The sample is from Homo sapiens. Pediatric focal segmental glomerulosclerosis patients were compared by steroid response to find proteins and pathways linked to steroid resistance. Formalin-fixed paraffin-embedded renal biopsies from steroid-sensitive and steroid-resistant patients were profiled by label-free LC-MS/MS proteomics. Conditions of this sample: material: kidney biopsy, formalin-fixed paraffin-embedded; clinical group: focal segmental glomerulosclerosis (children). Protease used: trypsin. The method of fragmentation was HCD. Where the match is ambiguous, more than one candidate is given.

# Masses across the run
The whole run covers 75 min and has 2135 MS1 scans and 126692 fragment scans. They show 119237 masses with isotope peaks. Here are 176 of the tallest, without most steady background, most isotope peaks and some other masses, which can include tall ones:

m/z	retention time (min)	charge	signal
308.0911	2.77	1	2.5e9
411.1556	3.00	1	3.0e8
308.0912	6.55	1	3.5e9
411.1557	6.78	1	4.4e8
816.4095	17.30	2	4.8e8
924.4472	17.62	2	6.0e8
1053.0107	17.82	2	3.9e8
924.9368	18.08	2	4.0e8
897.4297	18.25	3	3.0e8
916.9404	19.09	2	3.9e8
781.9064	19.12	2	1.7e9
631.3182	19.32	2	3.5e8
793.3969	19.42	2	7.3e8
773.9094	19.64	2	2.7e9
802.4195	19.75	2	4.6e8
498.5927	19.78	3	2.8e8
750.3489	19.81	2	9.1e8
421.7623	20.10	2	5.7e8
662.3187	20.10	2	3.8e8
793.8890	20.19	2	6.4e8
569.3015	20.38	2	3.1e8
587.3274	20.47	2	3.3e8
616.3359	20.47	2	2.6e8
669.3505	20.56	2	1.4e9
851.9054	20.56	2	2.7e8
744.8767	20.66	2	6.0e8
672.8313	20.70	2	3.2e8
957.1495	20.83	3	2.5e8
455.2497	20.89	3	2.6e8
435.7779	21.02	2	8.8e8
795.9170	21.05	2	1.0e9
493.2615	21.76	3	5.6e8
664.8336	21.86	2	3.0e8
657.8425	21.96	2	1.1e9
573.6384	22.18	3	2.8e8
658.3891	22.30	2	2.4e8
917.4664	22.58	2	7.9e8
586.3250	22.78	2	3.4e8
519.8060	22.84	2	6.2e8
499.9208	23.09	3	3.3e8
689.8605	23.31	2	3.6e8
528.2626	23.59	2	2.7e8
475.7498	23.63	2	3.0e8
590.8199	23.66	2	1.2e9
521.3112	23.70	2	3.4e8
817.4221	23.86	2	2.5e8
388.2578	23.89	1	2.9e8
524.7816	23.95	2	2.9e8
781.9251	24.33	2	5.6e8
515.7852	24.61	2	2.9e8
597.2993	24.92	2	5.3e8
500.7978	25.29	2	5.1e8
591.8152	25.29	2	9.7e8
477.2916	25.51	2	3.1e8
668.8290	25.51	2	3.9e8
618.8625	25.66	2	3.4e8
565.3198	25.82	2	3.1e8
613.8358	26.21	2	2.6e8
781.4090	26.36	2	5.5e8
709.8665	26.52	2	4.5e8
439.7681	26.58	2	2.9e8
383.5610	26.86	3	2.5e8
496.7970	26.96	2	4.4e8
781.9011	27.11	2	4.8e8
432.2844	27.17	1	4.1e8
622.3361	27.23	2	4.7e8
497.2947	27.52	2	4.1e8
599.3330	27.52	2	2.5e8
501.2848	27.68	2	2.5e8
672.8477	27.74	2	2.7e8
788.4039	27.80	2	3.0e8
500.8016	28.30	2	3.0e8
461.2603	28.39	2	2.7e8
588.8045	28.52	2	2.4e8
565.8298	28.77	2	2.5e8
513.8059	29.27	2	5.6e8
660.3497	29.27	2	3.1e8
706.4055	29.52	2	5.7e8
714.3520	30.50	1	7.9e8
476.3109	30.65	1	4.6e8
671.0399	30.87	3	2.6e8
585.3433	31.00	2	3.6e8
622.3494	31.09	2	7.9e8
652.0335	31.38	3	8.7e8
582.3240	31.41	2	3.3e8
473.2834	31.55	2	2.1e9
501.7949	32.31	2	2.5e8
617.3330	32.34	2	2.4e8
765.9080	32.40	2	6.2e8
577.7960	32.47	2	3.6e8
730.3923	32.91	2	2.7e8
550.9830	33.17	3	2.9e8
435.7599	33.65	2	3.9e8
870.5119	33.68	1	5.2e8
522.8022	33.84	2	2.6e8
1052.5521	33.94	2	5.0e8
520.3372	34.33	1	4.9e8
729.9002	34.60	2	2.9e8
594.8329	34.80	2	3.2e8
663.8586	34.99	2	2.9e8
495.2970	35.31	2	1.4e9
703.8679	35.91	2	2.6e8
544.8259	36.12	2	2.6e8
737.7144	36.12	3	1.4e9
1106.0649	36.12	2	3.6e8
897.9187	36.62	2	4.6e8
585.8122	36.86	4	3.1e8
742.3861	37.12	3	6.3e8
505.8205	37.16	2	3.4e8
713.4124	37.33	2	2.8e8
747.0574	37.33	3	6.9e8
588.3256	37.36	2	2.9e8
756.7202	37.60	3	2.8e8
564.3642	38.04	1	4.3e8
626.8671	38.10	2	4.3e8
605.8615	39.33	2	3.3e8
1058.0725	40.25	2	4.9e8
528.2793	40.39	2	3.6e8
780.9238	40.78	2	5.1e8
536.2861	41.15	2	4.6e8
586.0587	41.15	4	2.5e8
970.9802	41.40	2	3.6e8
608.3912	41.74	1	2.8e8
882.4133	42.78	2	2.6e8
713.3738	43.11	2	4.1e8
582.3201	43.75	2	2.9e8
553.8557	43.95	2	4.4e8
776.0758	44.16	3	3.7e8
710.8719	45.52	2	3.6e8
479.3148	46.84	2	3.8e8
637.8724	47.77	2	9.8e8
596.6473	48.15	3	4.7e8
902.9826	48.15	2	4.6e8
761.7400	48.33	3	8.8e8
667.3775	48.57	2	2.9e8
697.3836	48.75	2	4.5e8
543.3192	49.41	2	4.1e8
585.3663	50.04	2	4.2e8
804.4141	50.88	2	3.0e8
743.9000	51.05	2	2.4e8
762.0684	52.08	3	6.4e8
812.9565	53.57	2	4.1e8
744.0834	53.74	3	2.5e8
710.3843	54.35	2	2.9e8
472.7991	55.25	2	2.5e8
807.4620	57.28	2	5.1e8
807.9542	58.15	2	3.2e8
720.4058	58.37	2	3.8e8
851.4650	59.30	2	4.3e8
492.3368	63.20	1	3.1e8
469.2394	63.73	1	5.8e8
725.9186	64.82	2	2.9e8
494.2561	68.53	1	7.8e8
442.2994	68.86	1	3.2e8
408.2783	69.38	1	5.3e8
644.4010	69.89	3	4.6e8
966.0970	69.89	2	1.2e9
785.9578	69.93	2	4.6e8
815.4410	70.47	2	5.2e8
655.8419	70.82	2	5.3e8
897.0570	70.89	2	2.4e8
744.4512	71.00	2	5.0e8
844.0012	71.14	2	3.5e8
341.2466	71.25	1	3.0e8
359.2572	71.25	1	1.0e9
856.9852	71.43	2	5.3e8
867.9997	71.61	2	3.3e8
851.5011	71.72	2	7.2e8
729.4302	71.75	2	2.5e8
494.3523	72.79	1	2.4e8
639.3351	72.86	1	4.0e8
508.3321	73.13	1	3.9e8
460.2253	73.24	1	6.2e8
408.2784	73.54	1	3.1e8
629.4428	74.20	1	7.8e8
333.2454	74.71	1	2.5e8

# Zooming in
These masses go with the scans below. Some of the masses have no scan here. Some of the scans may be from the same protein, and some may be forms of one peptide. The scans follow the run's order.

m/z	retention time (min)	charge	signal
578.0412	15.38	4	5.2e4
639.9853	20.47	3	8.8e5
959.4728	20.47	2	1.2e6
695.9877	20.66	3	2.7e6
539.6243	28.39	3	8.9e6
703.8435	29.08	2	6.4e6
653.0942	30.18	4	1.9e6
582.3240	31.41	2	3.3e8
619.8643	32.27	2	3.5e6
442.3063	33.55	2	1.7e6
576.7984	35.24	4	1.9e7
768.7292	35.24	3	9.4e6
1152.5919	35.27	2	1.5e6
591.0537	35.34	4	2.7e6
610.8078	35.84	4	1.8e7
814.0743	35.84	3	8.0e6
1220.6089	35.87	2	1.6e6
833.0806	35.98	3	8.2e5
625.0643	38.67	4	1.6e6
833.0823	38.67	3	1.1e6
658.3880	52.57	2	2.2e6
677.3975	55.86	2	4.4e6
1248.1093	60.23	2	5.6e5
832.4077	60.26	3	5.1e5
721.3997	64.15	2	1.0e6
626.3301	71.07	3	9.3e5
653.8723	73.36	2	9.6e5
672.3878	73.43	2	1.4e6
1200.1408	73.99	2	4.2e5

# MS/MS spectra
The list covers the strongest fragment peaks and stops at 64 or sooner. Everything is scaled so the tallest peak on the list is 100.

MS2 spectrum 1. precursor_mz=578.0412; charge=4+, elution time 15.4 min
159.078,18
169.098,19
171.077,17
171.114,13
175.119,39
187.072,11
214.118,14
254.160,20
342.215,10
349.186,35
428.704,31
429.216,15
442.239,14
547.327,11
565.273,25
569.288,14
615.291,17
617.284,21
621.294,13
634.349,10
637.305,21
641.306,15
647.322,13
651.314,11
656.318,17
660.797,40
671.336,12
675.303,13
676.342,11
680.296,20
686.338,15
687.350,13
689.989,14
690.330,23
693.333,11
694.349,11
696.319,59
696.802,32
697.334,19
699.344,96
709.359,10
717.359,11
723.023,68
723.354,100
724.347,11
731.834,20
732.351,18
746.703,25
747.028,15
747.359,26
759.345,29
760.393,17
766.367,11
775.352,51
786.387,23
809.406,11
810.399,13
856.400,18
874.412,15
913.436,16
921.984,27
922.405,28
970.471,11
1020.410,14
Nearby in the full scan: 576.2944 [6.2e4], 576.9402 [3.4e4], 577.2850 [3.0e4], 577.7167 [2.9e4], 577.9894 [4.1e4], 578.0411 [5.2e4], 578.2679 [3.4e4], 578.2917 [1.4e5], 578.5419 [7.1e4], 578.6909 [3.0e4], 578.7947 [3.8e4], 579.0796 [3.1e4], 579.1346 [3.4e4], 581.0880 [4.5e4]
Possible peptides: {"AAAPRPPVSAASGRPQDDTDSSR": "99%"}
Source protein: WAS/WASL-interacting protein family member 2 (WIPF2, Q8TF74)
Peak labels:
y1	175.119
b3	214.118
y3	349.186
y11 2+	617.284
y12 2+	660.797
y6	680.296
y13 2+	696.319
y20 3+	699.344
y21 3+	723.023
y21 3+ iso1	723.354
y14 2+	731.834
y22 3+	746.703
y15 2+	775.352
y18-NH3 2+	913.436
y9	1020.410

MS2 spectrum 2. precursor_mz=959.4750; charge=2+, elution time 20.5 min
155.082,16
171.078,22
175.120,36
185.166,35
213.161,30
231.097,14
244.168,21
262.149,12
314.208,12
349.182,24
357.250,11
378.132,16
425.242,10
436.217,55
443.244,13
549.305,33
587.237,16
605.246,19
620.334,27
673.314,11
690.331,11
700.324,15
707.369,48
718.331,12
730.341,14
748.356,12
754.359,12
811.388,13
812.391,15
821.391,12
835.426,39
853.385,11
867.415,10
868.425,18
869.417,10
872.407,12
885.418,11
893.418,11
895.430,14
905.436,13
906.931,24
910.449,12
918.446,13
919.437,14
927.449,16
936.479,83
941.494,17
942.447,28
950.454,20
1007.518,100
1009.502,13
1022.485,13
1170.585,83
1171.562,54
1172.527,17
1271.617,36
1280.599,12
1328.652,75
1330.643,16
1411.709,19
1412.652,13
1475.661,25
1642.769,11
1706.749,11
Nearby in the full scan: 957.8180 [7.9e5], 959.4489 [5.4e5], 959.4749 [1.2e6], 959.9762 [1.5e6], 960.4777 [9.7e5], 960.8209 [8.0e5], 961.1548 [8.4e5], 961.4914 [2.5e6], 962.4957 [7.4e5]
Possible peptides: {"LVTEM(+15.99)GTYATQSALSSSR": "99%"}
Source protein: Coatomer subunit beta (COPB1, P53618)
Peak labels:
y1	175.120
a2	185.166
b2	213.161
internal TE	231.097
y2	262.149
b3	314.208
y3	349.182
internal TEM(+15.99)	378.132
b4-H2O	425.242
y4	436.217
b4	443.244
y5	549.305
y6	620.334
y7-NH3	690.331
y7	707.369
b7-H2O	730.341
b7	748.356
y16-CH4SO 2+	821.391
y8	835.426
y16 2+	853.385
b8-H2O	893.418
y9-H2O	918.446
y9-NH3	919.437
y9	936.479
parent-H2O 2+	950.454
y10	1007.518
y11	1170.585
y12	1271.617
b12-H2O	1280.599
y13	1328.652
y14	1475.661

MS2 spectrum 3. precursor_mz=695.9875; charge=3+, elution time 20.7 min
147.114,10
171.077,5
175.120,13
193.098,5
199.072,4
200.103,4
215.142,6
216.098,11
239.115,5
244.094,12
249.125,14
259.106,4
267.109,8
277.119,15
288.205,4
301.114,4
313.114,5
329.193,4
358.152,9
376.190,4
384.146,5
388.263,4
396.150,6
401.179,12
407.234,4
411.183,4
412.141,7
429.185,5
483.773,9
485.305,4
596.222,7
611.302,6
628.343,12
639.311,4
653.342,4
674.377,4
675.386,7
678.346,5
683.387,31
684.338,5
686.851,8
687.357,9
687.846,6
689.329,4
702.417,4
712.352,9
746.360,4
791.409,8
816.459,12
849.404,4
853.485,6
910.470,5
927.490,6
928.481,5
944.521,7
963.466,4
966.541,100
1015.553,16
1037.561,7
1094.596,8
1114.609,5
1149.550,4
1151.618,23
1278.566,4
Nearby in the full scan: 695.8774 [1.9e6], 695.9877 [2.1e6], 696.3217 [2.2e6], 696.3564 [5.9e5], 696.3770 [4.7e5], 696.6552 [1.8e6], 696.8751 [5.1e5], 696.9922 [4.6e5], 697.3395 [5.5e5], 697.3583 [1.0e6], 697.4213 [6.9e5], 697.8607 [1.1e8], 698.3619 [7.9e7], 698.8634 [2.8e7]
Possible peptides: {"(+27.99)-THEAEIVEGENHTYC(+57.02)IR": "40%", "something else": "60%"}
Source protein: Filamin-A (FLNA, P21333), if the peptide is right
Peak labels:
y1	175.120
a2	239.115
b2	267.109
y2	288.205
b3	396.150
b5	596.222
y4	611.302
y11 2+	689.329
y5	712.352
y6	849.404
y7	963.466
y10	1278.566

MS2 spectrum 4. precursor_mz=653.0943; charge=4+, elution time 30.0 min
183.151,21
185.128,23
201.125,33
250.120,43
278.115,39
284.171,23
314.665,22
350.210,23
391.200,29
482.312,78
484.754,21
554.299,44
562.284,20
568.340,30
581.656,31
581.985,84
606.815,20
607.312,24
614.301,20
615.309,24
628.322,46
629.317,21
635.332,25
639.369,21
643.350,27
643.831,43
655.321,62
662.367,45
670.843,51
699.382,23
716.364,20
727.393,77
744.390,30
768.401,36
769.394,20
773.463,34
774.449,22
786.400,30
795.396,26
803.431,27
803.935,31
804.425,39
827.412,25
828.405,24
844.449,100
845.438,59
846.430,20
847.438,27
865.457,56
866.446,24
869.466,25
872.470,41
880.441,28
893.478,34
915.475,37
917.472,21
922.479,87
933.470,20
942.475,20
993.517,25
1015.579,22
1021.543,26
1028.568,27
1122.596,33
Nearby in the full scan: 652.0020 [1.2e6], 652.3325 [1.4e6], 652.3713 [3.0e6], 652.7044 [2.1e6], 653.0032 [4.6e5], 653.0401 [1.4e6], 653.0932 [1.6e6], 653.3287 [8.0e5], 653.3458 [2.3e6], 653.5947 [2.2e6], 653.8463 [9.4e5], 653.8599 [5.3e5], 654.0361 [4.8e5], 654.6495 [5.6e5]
Possible peptides: {"YK(+14.02)GQHVPGSPFQFTVGPLGEGGAHK": "85%", "something else": "15%"}
Source protein: Filamin-A (FLNA, P21333)
Peak labels:
y2	284.171
b5 2+	314.665
b9 2+	484.754
b11 2+	606.815
b11 2+ iso1	607.312
b5	628.322
y13 2+	635.332
y7	655.321
b12 2+	670.843
b6	727.393
y8	768.401
y9-H2O	847.438
y9	865.457
y10	922.479
y19-NH3 2+	933.470
y11	1021.543
y12	1122.596

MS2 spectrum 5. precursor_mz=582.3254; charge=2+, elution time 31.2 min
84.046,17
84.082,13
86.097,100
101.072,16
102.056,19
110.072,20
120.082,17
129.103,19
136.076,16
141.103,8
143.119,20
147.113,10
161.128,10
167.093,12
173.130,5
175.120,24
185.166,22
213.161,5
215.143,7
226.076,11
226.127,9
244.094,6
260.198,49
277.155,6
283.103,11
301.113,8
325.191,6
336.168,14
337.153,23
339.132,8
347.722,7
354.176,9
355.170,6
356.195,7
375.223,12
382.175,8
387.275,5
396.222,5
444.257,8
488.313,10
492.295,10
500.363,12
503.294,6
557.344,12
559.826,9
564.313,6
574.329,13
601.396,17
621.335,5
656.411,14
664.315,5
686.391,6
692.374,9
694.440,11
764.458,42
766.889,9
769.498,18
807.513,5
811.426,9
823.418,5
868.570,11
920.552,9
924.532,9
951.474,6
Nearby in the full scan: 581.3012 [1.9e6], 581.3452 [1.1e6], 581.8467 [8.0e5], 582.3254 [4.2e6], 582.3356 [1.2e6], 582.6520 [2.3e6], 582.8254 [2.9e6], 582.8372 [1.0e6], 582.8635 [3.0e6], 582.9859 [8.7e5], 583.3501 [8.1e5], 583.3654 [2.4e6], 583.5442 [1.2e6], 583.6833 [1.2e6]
Possible peptides: none found

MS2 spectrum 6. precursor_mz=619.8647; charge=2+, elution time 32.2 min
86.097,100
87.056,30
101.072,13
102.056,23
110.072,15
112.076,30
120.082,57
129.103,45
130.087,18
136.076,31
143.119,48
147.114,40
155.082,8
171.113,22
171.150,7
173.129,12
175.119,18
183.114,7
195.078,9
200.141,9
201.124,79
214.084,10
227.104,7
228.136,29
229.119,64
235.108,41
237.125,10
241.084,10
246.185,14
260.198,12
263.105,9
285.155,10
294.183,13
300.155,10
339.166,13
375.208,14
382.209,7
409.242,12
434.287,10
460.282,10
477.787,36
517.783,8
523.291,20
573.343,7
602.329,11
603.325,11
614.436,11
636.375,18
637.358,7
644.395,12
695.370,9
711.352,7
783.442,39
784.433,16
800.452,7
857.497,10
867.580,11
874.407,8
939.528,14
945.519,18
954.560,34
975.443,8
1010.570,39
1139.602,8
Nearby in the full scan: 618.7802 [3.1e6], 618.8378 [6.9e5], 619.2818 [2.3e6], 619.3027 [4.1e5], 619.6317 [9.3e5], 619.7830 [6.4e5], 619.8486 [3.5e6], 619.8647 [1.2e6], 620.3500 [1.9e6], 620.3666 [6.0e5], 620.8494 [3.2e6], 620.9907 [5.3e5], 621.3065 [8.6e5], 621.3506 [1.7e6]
Possible peptides: {"GLNPGK(+27.99)AIAEIK": "90%"}
Source protein: Succinate dehydrogenase [ubiquinone] iron-sulfur subunit, mitochondrial (SDHB, P21912)
Peak labels:
immonium L/I	86.097
immonium N	87.056
immonium E	102.056
y1-H2O	129.103
y1-NH3	130.087
a2	143.119
y1	147.114
b2	171.113
y2	260.198
b3	285.155
b4	382.209
y4	460.282
y9 2+	477.787
y6	644.395
y8	857.497
y9	954.560

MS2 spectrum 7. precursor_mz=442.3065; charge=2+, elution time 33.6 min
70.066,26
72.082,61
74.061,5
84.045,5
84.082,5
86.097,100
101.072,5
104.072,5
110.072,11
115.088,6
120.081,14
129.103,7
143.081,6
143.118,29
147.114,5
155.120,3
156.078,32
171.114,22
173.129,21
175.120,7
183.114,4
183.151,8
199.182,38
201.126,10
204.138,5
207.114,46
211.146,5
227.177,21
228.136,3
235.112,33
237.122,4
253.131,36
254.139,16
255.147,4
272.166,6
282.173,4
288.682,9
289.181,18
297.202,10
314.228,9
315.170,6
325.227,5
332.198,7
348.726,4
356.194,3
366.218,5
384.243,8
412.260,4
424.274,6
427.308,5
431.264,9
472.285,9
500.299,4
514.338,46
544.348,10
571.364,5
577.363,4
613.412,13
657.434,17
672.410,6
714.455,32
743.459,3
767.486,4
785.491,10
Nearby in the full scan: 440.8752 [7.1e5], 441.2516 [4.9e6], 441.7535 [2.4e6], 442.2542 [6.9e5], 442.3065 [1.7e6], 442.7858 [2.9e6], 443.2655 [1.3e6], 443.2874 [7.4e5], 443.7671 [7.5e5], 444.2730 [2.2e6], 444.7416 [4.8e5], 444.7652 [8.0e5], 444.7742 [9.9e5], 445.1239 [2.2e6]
Possible peptides: {"LLLLVQGK": "99%"}
Source protein: Nucleolar protein 3 (NOL3, O60936)
Peak labels:
immonium V	72.082
immonium Q-NH3	84.045
immonium K-NH3	84.082
immonium L/I	86.097
immonium Q	101.072
y1-H2O	129.103
y1	147.114
a2	199.182
y2	204.138
b2	227.177
y3-NH3	315.170
y3	332.198
y4	431.264
y5	544.348
y6	657.434

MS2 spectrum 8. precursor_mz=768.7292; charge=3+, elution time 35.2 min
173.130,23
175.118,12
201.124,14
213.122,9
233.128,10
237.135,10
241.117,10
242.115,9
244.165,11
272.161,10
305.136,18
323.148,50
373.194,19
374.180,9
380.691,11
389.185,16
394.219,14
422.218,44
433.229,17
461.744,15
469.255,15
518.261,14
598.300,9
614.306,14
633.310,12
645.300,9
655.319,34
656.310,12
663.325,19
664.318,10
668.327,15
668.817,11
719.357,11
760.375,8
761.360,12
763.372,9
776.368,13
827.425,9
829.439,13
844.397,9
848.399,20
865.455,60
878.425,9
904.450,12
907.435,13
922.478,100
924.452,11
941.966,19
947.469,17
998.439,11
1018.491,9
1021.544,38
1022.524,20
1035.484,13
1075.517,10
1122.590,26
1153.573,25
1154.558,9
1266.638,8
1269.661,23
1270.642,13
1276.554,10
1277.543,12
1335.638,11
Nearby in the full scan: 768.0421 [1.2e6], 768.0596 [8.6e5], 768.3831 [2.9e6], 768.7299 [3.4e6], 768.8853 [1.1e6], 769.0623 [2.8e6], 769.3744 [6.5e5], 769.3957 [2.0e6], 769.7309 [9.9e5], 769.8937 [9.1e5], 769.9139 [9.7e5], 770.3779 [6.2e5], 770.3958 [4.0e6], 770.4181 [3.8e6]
Relative to scan 4, the neutral mass is about 305.18 Da lighter. Recurring here: scan 4's y7, y9, y10, y11 and y12. Moved by the same mass, divided by the ion's charge: scan 4's b5 to 323.148 (b3 here), b6 to 422.218 (b4 here), b12 2+ to 518.261 (b10 2+ here).
Possible peptides: {"GQHVPGSPFQFTVGPLGEGGAHK": "99%"}
Source protein: Filamin-A (FLNA, P21333) (or a close relative)
Peak labels:
internal TV-CO	173.130
internal TV	201.124
internal HV	237.135
internal PGS	242.115
b3-H2O	305.136
b3	323.148
b8 2+	380.691
internal GSPF	389.185
y4-H2O	394.219
b4	422.218
y9 2+	433.229
y10 2+	461.744
y5	469.255
b10 2+	518.261
y6	598.300
b12-H2O 2+	633.310
b7-H2O	645.300
y7	655.319
b7	663.325
b8	760.375
y9	865.455
y10-H2O	904.450
b9	907.435
y10	922.478
y19 2+	941.966
b10-NH3	1018.491
y11	1021.544
b10	1035.484
y12	1122.590
y13	1269.661

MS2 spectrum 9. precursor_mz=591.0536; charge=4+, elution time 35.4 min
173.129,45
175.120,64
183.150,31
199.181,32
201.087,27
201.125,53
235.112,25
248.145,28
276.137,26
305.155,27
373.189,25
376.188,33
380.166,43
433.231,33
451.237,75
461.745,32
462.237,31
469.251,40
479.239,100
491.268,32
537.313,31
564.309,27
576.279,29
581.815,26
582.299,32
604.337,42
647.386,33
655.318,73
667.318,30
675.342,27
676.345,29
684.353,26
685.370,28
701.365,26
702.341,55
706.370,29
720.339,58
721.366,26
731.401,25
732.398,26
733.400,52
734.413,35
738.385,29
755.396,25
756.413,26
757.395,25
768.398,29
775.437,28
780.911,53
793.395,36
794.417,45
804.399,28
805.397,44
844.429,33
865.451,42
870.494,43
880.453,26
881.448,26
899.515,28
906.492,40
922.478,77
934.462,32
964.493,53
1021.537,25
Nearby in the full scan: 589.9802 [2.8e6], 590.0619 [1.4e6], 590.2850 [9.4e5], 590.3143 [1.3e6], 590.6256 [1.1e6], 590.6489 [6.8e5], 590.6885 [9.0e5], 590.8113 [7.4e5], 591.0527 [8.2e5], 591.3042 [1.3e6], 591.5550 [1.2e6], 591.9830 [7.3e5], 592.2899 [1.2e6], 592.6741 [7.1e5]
Possible peptides: {"(+57.02)-GQHVPGSPFQFTVGPLGEGGAHK": "25%", "GQH(+57.02)VPGSPFQFTVGPLGEGGAHK": "15%", "something else": "60%"}
Source protein: Filamin-A (FLNA, P21333) (or a close relative), if the peptide is right
Peak labels for the leading candidate:
internal PFQ	373.189
y8-NH3 2+	376.188
b3	380.166
y9 2+	433.231
y10 2+	461.745
y5	469.251
b4	479.239
b5	576.279
y7	655.318
b7-H2O	702.341
b7	720.339
y8	768.398
y9	865.451
y10	922.478
y11	1021.537

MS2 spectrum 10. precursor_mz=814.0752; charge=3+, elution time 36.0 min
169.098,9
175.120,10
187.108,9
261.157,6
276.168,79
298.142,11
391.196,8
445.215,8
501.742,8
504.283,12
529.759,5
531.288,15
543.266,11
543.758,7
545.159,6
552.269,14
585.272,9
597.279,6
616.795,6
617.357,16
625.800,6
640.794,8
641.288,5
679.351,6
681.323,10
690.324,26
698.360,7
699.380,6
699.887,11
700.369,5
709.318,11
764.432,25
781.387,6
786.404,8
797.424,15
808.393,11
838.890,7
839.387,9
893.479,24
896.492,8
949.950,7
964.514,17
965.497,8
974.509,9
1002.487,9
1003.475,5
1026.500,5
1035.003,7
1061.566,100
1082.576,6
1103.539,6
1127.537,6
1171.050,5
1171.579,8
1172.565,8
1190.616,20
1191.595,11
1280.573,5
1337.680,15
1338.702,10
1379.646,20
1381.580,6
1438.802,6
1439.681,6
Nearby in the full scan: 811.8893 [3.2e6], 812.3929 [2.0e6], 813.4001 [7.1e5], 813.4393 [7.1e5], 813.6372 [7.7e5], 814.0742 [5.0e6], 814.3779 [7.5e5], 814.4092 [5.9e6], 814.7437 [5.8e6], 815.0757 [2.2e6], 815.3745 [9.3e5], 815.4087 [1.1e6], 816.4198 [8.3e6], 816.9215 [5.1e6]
Possible peptides: {"VSGQGLHEGHTFEPAEFIIDTR": "99%"}
Source protein: Filamin-A (FLNA, P21333)
Peak labels:
b2-H2O	169.098
y1	175.120
b2	187.108
y2	276.168
internal EPA	298.142
y3	391.196
b10 2+	501.742
y4	504.283
y9 2+	531.288
b11-H2O 2+	543.266
b11-NH3 2+	543.758
b11 2+	552.269
b12-H2O 2+	616.795
y5	617.357
b12 2+	625.800
b7	679.351
b13-H2O 2+	681.323
b13 2+	690.324
y6	764.432
b8	808.393
b16 2+	838.890
b16 2+ iso1	839.387
y7	893.479
y16 2+	949.950
y8	964.514
b10	1002.487
y18-NH3 2+	1026.500
y18 2+	1035.003
y9	1061.566
b11	1103.539
y20 2+	1127.537
y21 2+	1171.050
y10	1190.616
y11	1337.680
b13	1379.646

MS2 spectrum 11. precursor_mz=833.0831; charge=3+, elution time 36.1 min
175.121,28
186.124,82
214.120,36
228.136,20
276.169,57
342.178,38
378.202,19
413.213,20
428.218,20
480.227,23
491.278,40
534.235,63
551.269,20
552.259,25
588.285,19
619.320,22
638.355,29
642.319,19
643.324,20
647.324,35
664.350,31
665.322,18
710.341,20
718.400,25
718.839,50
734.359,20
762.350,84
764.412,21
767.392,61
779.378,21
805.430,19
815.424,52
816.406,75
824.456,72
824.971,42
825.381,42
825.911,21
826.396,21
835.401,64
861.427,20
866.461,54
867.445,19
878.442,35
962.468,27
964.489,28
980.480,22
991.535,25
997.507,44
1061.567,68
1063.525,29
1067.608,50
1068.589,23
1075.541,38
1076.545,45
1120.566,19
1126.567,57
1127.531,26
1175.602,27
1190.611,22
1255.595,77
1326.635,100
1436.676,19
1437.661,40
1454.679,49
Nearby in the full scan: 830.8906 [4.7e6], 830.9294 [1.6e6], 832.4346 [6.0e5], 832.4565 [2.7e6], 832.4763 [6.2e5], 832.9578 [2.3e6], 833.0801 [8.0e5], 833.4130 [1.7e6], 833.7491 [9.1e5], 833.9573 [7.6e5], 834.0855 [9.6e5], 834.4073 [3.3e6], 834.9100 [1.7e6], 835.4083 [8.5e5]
Possible peptides: {"VSGQGLH(+57.02)EGHTFEPAEFIIDTR": "15%", "VSGQGLHEGH(+57.02)TFEPAEFIIDTR": "15%", "something else": "70%"}
Source protein: Filamin-A (FLNA, P21333), if the peptide is right
Peak labels for the leading candidate:
y1	175.121
y2	276.169
b13 2+	718.839
y9	1061.567
y18 2+	1063.525
y10	1190.611
b13	1436.676

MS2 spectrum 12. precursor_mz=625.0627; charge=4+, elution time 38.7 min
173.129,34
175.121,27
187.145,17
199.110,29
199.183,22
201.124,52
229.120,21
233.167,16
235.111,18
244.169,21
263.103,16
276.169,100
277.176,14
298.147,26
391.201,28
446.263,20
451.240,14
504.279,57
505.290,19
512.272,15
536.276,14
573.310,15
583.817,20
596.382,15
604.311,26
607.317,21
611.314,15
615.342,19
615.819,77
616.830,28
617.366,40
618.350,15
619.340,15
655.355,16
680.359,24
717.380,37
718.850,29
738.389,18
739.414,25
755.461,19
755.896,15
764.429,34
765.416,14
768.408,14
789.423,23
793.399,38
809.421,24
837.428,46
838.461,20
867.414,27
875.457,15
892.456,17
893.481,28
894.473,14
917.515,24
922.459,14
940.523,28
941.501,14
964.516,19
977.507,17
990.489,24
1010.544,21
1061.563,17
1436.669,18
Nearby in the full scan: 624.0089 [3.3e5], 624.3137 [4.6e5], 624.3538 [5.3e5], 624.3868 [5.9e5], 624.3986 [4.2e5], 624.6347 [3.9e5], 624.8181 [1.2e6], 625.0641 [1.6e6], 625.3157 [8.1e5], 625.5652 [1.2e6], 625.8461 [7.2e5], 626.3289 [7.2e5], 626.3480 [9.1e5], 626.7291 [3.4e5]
Possible peptides: {"(+57.02)-VSGQGLHEGHTFEPAEFIIDTR": "25%", "VSGQGLH(+57.02)EGHTFEPAEFIIDTR": "5%", "something else": "70%"}
Source protein: Filamin-A (FLNA, P21333), if the peptide is right
Peak labels for the leading candidate:
y1	175.121
y2	276.169
y3	391.201
y4	504.279
y5	617.366
b13 2+	718.850
y6	764.429
b16 2+	867.414
y7-H2O	875.457
y7	893.481
b9	922.459
y8	964.516
y9	1061.563
b13	1436.669

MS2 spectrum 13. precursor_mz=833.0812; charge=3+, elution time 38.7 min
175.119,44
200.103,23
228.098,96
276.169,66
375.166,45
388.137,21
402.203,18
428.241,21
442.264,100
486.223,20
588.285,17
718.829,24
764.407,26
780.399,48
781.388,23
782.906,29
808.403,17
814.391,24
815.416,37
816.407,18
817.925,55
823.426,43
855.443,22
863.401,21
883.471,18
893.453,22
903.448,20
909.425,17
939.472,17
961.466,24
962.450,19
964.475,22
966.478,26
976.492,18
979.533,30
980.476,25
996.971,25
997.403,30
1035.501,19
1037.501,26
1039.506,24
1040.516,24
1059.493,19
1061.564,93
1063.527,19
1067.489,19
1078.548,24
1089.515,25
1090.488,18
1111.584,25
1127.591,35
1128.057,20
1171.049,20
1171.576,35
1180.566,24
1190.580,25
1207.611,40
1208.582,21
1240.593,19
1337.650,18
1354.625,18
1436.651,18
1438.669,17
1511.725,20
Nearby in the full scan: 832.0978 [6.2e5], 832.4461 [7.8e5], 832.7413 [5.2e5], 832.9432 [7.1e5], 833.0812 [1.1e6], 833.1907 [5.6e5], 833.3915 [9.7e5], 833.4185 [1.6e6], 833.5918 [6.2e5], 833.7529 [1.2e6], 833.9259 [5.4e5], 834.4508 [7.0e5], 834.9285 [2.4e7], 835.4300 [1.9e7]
Possible peptides: {"VSGQGLHEGH(+57.02)TFEPAEFIIDTR": "15%", "VSGQGLH(+57.02)EGHTFEPAEFIIDTR": "10%", "(+57.02)-VSGQGLHEGHTFEPAEFIIDTR": "10%", "something else": "65%"}
Source protein: Filamin-A (FLNA, P21333), if the peptide is right
Peak labels for the leading candidate:
y1	175.119
y2	276.169
b13 2+	718.829
a8	780.399
b8	808.403
b10	1059.493
y9	1061.564
y18 2+	1063.527
y21-H2O 2+	1190.580
y11	1337.650
b13	1436.651

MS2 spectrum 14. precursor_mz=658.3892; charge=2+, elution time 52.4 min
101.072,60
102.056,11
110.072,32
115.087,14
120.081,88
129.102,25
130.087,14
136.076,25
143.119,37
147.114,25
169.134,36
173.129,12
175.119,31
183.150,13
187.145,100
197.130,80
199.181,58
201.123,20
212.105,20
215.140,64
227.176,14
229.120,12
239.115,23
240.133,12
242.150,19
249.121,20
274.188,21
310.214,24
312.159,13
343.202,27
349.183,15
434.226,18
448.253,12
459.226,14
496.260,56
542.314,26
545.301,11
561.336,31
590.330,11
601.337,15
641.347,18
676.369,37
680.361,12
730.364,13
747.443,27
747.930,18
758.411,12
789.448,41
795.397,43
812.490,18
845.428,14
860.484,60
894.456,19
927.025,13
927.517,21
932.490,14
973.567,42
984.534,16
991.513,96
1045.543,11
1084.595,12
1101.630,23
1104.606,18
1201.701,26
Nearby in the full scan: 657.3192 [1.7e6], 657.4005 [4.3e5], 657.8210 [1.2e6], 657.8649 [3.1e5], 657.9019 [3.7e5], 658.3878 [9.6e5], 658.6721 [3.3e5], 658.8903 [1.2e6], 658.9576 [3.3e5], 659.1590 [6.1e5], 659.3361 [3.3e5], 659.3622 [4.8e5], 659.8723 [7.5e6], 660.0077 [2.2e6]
Possible peptides: {"TLQLALDLVSSR": "99%"}
Source protein: Coatomer subunit beta (COPB1, P53618)
Peak labels:
immonium Q	101.072
y1	175.119
a2	187.145
b2-H2O	197.130
b2	215.140
b3	343.202
y3	349.183
y4	448.253
y10-H2O 2+	542.314
y5	561.336
y6	676.369
y7	789.448
y8	860.484
y9	973.567
y10-NH3	1084.595
y10	1101.630

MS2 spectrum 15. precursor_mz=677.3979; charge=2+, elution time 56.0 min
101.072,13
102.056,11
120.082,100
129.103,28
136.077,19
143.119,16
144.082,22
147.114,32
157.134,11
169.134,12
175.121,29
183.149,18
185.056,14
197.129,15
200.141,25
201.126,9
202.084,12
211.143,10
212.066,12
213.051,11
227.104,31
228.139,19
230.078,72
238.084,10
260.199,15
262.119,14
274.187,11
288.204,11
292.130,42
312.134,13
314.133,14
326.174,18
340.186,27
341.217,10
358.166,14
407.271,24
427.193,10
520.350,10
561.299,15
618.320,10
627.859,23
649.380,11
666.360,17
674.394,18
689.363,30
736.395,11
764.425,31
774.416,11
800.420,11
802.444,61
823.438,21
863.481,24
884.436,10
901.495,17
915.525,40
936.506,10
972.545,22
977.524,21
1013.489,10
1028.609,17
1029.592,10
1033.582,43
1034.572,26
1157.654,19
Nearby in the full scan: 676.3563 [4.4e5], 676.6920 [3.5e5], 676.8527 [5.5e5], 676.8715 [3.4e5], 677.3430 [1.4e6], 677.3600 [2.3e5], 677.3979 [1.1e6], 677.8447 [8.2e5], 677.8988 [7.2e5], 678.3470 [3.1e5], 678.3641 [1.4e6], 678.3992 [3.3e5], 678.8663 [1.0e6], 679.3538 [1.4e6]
Possible peptides: {"VPEILQLSDALR": "99%"}
Source protein: Cysteine--tRNA ligase, cytoplasmic (CARS1, P49589)
Peak labels:
immonium Q	101.072
immonium E	102.056
a2	169.134
y1	175.121
b2	197.129
y2	288.204
b3	326.174
internal PEI	340.186
y5	561.299
y11 2+	627.859
y6	674.394
y7	802.444
b8-NH3	863.481
y8	915.525
b9-H2O	977.524
y9	1028.609
y10	1157.654

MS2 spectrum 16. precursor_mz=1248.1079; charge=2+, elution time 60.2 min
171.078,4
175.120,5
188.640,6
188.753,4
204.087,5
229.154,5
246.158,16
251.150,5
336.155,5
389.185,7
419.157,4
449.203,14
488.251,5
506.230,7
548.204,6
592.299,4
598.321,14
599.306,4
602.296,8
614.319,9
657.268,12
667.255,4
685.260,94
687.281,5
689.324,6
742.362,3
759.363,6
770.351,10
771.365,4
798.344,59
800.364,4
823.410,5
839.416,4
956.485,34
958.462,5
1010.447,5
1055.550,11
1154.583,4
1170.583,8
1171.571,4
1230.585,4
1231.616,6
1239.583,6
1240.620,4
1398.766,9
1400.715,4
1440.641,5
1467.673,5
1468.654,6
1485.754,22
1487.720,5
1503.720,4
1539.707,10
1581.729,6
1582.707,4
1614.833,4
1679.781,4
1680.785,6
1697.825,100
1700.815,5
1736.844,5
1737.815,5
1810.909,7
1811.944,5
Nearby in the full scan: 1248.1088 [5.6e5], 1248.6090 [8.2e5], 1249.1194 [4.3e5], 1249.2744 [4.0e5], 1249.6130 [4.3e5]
Possible peptides: {"(+27.99)-FNEEHIPDSPFVVPVASPSGDAR": "70%", "something else": "30%"}
Source protein: Filamin-A (FLNA, P21333), if the peptide is right
Peak labels:
y1	175.120
y2	246.158
internal HI	251.150
b3	419.157
b4	548.204
y6	602.296
a5	657.268
b5-H2O	667.255
b5	685.260
y7	689.324
y8-H2O	742.362
b13 2+	770.351
b6	798.344
y10	956.485
y11	1055.550
parent-NH3 2+	1239.583
b12	1440.641
y15	1485.754
b13	1539.707
y17	1697.825
y18	1810.909

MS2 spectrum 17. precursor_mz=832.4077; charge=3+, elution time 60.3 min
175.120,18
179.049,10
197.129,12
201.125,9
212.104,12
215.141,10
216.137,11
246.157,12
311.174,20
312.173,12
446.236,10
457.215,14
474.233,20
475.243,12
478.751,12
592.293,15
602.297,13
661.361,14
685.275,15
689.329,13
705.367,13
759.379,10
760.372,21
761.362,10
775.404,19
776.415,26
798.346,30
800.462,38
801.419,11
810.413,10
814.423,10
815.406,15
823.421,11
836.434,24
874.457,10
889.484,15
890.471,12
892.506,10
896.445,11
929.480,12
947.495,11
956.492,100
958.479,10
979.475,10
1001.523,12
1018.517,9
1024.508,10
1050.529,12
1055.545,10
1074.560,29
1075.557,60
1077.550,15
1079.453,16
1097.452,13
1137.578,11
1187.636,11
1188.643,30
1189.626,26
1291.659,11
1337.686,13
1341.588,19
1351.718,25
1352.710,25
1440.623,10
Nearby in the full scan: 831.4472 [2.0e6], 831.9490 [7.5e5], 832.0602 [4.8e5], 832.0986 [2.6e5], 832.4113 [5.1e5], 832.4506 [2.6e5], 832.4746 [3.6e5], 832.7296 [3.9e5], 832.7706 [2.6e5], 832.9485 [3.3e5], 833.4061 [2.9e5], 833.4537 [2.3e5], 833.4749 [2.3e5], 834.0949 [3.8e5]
Possible peptides: {"(+27.99)-FNEEHIPDSPFVVPVASPSGDAR": "35%", "something else": "65%"}
Source protein: Filamin-A (FLNA, P21333), if the peptide is right
Peak labels:
y1	175.120
y2	246.157
y10 2+	478.751
y6	602.297
b5	685.275
y7	689.329
y8	760.372
b13-H2O 2+	761.362
b6	798.346
y10	956.492
y11	1055.545
b9-H2O	1079.453
b9	1097.452
y12-NH3	1137.578
b11	1341.588
b12	1440.623

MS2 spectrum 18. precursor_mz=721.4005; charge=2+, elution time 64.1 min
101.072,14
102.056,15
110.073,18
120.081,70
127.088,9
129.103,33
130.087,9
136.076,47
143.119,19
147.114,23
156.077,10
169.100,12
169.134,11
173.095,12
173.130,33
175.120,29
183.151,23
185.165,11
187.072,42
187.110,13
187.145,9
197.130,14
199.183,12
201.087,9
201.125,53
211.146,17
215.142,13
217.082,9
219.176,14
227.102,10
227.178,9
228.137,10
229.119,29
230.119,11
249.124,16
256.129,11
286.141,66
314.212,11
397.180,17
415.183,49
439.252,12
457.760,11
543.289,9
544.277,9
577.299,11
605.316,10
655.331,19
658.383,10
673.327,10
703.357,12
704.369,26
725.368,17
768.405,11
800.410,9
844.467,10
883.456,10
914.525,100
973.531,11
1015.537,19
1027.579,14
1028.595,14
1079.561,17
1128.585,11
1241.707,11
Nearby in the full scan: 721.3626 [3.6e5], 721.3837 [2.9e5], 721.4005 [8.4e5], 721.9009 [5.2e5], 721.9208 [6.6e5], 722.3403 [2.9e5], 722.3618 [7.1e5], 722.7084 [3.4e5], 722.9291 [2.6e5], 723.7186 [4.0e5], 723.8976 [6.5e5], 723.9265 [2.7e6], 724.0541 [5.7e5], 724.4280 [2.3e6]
Possible peptides: {"(+27.99)-SLGEIPIVESEIK": "85%", "something else": "15%"}
Source protein: Coatomer subunit beta (COPB1, P53618)
Peak labels:
immonium E	102.056
y1-H2O	129.103
y1-NH3	130.087
y1	147.114
a2	201.125
b2	229.119
b3	286.141
b4	415.183
y8 2+	457.760
y5	605.316
internal PIVESE	655.331
y8	914.525

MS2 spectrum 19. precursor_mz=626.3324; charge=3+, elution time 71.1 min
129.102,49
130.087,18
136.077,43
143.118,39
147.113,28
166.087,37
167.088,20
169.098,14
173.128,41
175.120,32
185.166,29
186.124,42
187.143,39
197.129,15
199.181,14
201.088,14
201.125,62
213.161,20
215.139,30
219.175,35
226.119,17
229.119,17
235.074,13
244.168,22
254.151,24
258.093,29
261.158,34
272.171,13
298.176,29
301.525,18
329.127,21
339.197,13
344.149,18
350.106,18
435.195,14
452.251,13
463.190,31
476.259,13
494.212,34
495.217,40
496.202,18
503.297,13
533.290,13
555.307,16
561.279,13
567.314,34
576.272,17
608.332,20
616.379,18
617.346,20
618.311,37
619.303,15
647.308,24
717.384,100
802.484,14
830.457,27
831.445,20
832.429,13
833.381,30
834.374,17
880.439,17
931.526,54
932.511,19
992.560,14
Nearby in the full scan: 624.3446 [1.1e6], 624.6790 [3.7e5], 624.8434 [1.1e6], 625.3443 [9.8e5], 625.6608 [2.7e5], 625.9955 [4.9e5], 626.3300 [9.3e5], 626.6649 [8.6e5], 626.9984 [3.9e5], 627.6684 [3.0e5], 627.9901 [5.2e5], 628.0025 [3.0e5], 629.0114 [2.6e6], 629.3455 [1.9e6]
Possible peptides: {"M(+15.99)SDILAEGITIVEDINK": "99%"}
Source protein: Syntaxin-binding protein 2 (STXBP2, Q15833)
Peak labels:
y1-H2O	129.102
y1-NH3	130.087
y1	147.113
b2	235.074
y2	261.158
internal VED	344.149
b3	350.106
a4	435.195
b4	463.190
b5	576.272
y5	618.311
b6	647.308
y6	717.384
y7	830.457
b8	833.381
y8	931.526

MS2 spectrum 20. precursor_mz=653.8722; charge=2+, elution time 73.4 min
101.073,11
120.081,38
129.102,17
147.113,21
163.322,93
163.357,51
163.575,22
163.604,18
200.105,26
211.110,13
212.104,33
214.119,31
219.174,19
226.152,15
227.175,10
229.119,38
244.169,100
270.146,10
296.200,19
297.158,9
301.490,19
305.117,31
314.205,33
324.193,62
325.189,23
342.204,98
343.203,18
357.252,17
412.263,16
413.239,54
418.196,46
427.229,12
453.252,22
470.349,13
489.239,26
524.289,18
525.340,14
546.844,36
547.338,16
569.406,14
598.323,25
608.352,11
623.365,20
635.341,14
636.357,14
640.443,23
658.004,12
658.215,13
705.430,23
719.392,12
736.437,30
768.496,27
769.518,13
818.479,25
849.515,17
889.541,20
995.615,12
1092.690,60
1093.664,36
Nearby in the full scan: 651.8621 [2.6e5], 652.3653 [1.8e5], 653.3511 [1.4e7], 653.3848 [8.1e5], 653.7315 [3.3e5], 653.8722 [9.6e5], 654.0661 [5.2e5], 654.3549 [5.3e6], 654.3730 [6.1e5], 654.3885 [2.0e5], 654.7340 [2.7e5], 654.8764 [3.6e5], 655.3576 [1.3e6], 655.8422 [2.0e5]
Possible peptides: {"(+27.99)-EFLALASSSLLK": "30%", "something else": "70%"}
Source protein: Nck-associated protein 1 (NCKAP1, Q9Y2A7), if the peptide is right
Peak labels:
immonium F	120.081
y1-H2O	129.102
y1	147.113
b2	305.117
b3	418.196
b4	489.239
y5	547.338
y9	889.541

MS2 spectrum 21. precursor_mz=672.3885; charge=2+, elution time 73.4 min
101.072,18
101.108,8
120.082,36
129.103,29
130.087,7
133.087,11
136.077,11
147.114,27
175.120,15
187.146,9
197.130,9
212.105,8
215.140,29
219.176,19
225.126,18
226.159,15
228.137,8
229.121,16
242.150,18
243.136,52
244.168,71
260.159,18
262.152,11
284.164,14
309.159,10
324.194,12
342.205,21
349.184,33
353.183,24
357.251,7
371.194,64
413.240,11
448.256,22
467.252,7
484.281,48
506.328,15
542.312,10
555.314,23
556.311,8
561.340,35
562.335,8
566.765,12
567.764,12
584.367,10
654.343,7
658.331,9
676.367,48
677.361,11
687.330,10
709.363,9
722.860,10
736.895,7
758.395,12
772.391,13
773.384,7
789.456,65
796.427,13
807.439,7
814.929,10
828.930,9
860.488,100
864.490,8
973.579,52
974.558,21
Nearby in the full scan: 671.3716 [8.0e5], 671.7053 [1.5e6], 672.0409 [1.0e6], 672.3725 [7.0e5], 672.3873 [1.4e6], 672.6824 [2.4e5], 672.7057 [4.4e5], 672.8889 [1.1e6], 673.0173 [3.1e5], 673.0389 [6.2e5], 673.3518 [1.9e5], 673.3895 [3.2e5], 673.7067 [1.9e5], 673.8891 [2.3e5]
Relative to scan 14, the neutral mass is about 28.00 Da heavier. Recurring here: scan 14's y1, y3, y4, y5, y6, y7, y8 and y9. Shifted by that mass: that scan's b2 to 243.136, b3 to 371.194.
Possible peptides: {"(+27.99)-TLQLALDLVSSR": "85%", "something else": "15%"}
Source protein: Coatomer subunit beta (COPB1, P53618)
Peak labels:
immonium Q	101.072
y1	175.120
a2	215.140
b2-H2O	225.126
internal LD	229.121
internal LQ	242.150
b2	243.136
y2	262.152
internal LDL	342.205
y3	349.184
b3-H2O	353.183
b3	371.194
internal LALD	413.240
y4	448.256
b4-NH3	467.252
b4	484.281
y10-H2O 2+	542.312
b5	555.314
y5	561.340
y6	676.367
y7	789.456
y8	860.488
y9	973.579

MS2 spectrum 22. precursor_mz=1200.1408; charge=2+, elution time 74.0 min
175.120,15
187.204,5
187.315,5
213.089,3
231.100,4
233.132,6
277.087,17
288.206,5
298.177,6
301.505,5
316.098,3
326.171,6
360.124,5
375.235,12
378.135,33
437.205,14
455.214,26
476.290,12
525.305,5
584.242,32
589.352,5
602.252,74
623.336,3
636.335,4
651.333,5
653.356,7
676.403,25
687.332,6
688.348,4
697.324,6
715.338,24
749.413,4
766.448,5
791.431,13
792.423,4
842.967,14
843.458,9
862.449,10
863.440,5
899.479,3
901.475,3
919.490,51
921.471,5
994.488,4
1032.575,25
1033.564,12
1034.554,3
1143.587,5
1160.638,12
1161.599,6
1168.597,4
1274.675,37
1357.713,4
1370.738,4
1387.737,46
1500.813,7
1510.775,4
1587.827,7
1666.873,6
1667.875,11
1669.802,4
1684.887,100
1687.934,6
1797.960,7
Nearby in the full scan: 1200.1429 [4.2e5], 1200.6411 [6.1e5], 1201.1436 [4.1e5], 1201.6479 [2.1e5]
Possible peptides: {"(-17.03)-QLTEM(+15.99)LPSILNQLGADSLTSLR": "99%"}
Source protein: Transcription factor BTF3 (BTF3, P20290)
Peak labels:
y1	175.120
internal TE-H2O	213.089
internal TE	231.100
internal EM(+15.99)	277.087
y2	288.206
a3	298.177
b3	326.171
internal TEM(+15.99)-H2O	360.124
y3	375.235
internal TEM(+15.99)	378.135
b4-H2O	437.205
b4	455.214
y4	476.290
internal PSILN	525.305
b5-H2O	584.242
b5	602.252
y6	676.403
b6-H2O	697.324
b6	715.338
y7	791.431
y16 2+	842.967
y8	862.449
y9-H2O	901.475
y9	919.490
b9-H2O	994.488
y10	1032.575
y11-NH3	1143.587
y11	1160.638
y12	1274.675
y13-NH3	1370.738
y13	1387.737
y16-NH3	1667.875

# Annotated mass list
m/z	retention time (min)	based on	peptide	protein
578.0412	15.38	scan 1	AAAPRPPVSAASGRPQDDTDSSR	WIPF2
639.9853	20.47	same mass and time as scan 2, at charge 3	LVTEM(+15.99)GTYATQSALSSSR	COPB1
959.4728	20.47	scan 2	LVTEM(+15.99)GTYATQSALSSSR	COPB1
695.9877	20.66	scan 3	(+27.99)-THEAEIVEGENHTYC(+57.02)IR (only a guess)	FLNA, if the peptide is right
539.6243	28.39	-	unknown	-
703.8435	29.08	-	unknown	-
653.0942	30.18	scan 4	YK(+14.02)GQHVPGSPFQFTVGPLGEGGAHK	FLNA
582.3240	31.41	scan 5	unknown	-
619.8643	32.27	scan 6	GLNPGK(+27.99)AIAEIK	SDHB
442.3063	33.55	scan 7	LLLLVQGK	NOL3
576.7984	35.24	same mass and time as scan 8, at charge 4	GQHVPGSPFQFTVGPLGEGGAHK	FLNA (or a close relative)
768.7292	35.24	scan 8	GQHVPGSPFQFTVGPLGEGGAHK	FLNA (or a close relative)
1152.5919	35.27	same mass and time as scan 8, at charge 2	GQHVPGSPFQFTVGPLGEGGAHK	FLNA (or a close relative)
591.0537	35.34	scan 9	(+57.02)-GQHVPGSPFQFTVGPLGEGGAHK (only a guess)	FLNA (or a close relative), if the peptide is right
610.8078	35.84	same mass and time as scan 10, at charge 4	VSGQGLHEGHTFEPAEFIIDTR	FLNA
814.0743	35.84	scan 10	VSGQGLHEGHTFEPAEFIIDTR	FLNA
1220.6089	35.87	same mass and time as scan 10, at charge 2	VSGQGLHEGHTFEPAEFIIDTR	FLNA
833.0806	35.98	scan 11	VSGQGLH(+57.02)EGHTFEPAEFIIDTR (only a guess)	FLNA, if the peptide is right
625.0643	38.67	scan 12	(+57.02)-VSGQGLHEGHTFEPAEFIIDTR (only a guess)	FLNA, if the peptide is right
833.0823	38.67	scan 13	VSGQGLHEGH(+57.02)TFEPAEFIIDTR (only a guess)	FLNA, if the peptide is right
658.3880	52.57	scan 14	TLQLALDLVSSR	COPB1
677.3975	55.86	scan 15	VPEILQLSDALR	CARS1
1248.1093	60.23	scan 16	(+27.99)-FNEEHIPDSPFVVPVASPSGDAR (uncertain)	FLNA, if the peptide is right
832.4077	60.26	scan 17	(+27.99)-FNEEHIPDSPFVVPVASPSGDAR (only a guess)	FLNA, if the peptide is right
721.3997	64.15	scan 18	(+27.99)-SLGEIPIVESEIK	COPB1
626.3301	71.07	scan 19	M(+15.99)SDILAEGITIVEDINK	STXBP2
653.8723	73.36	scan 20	(+27.99)-EFLALASSSLLK (only a guess)	NCKAP1, if the peptide is right
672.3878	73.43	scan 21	(+27.99)-TLQLALDLVSSR	COPB1
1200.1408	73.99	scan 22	(-17.03)-QLTEM(+15.99)LPSILNQLGADSLTSLR	BTF3

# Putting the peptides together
- Scans 2, 14, 18 and 21: 3 peptides of Coatomer subunit beta (COPB1, P53618). These scans cover residues 340-351, 482-494 and 514-531 of its 953 residues.
- Scans 4, 8 and 10: 3 peptides of Filamin-A (FLNA, P21333). These scans cover residues 2052-2073 and 2216-2240 of its 2647 residues. 1 of the peptides could also come from a close relative. Scans 3, 9, 11, 12, 13, 16 and 17 may belong here too.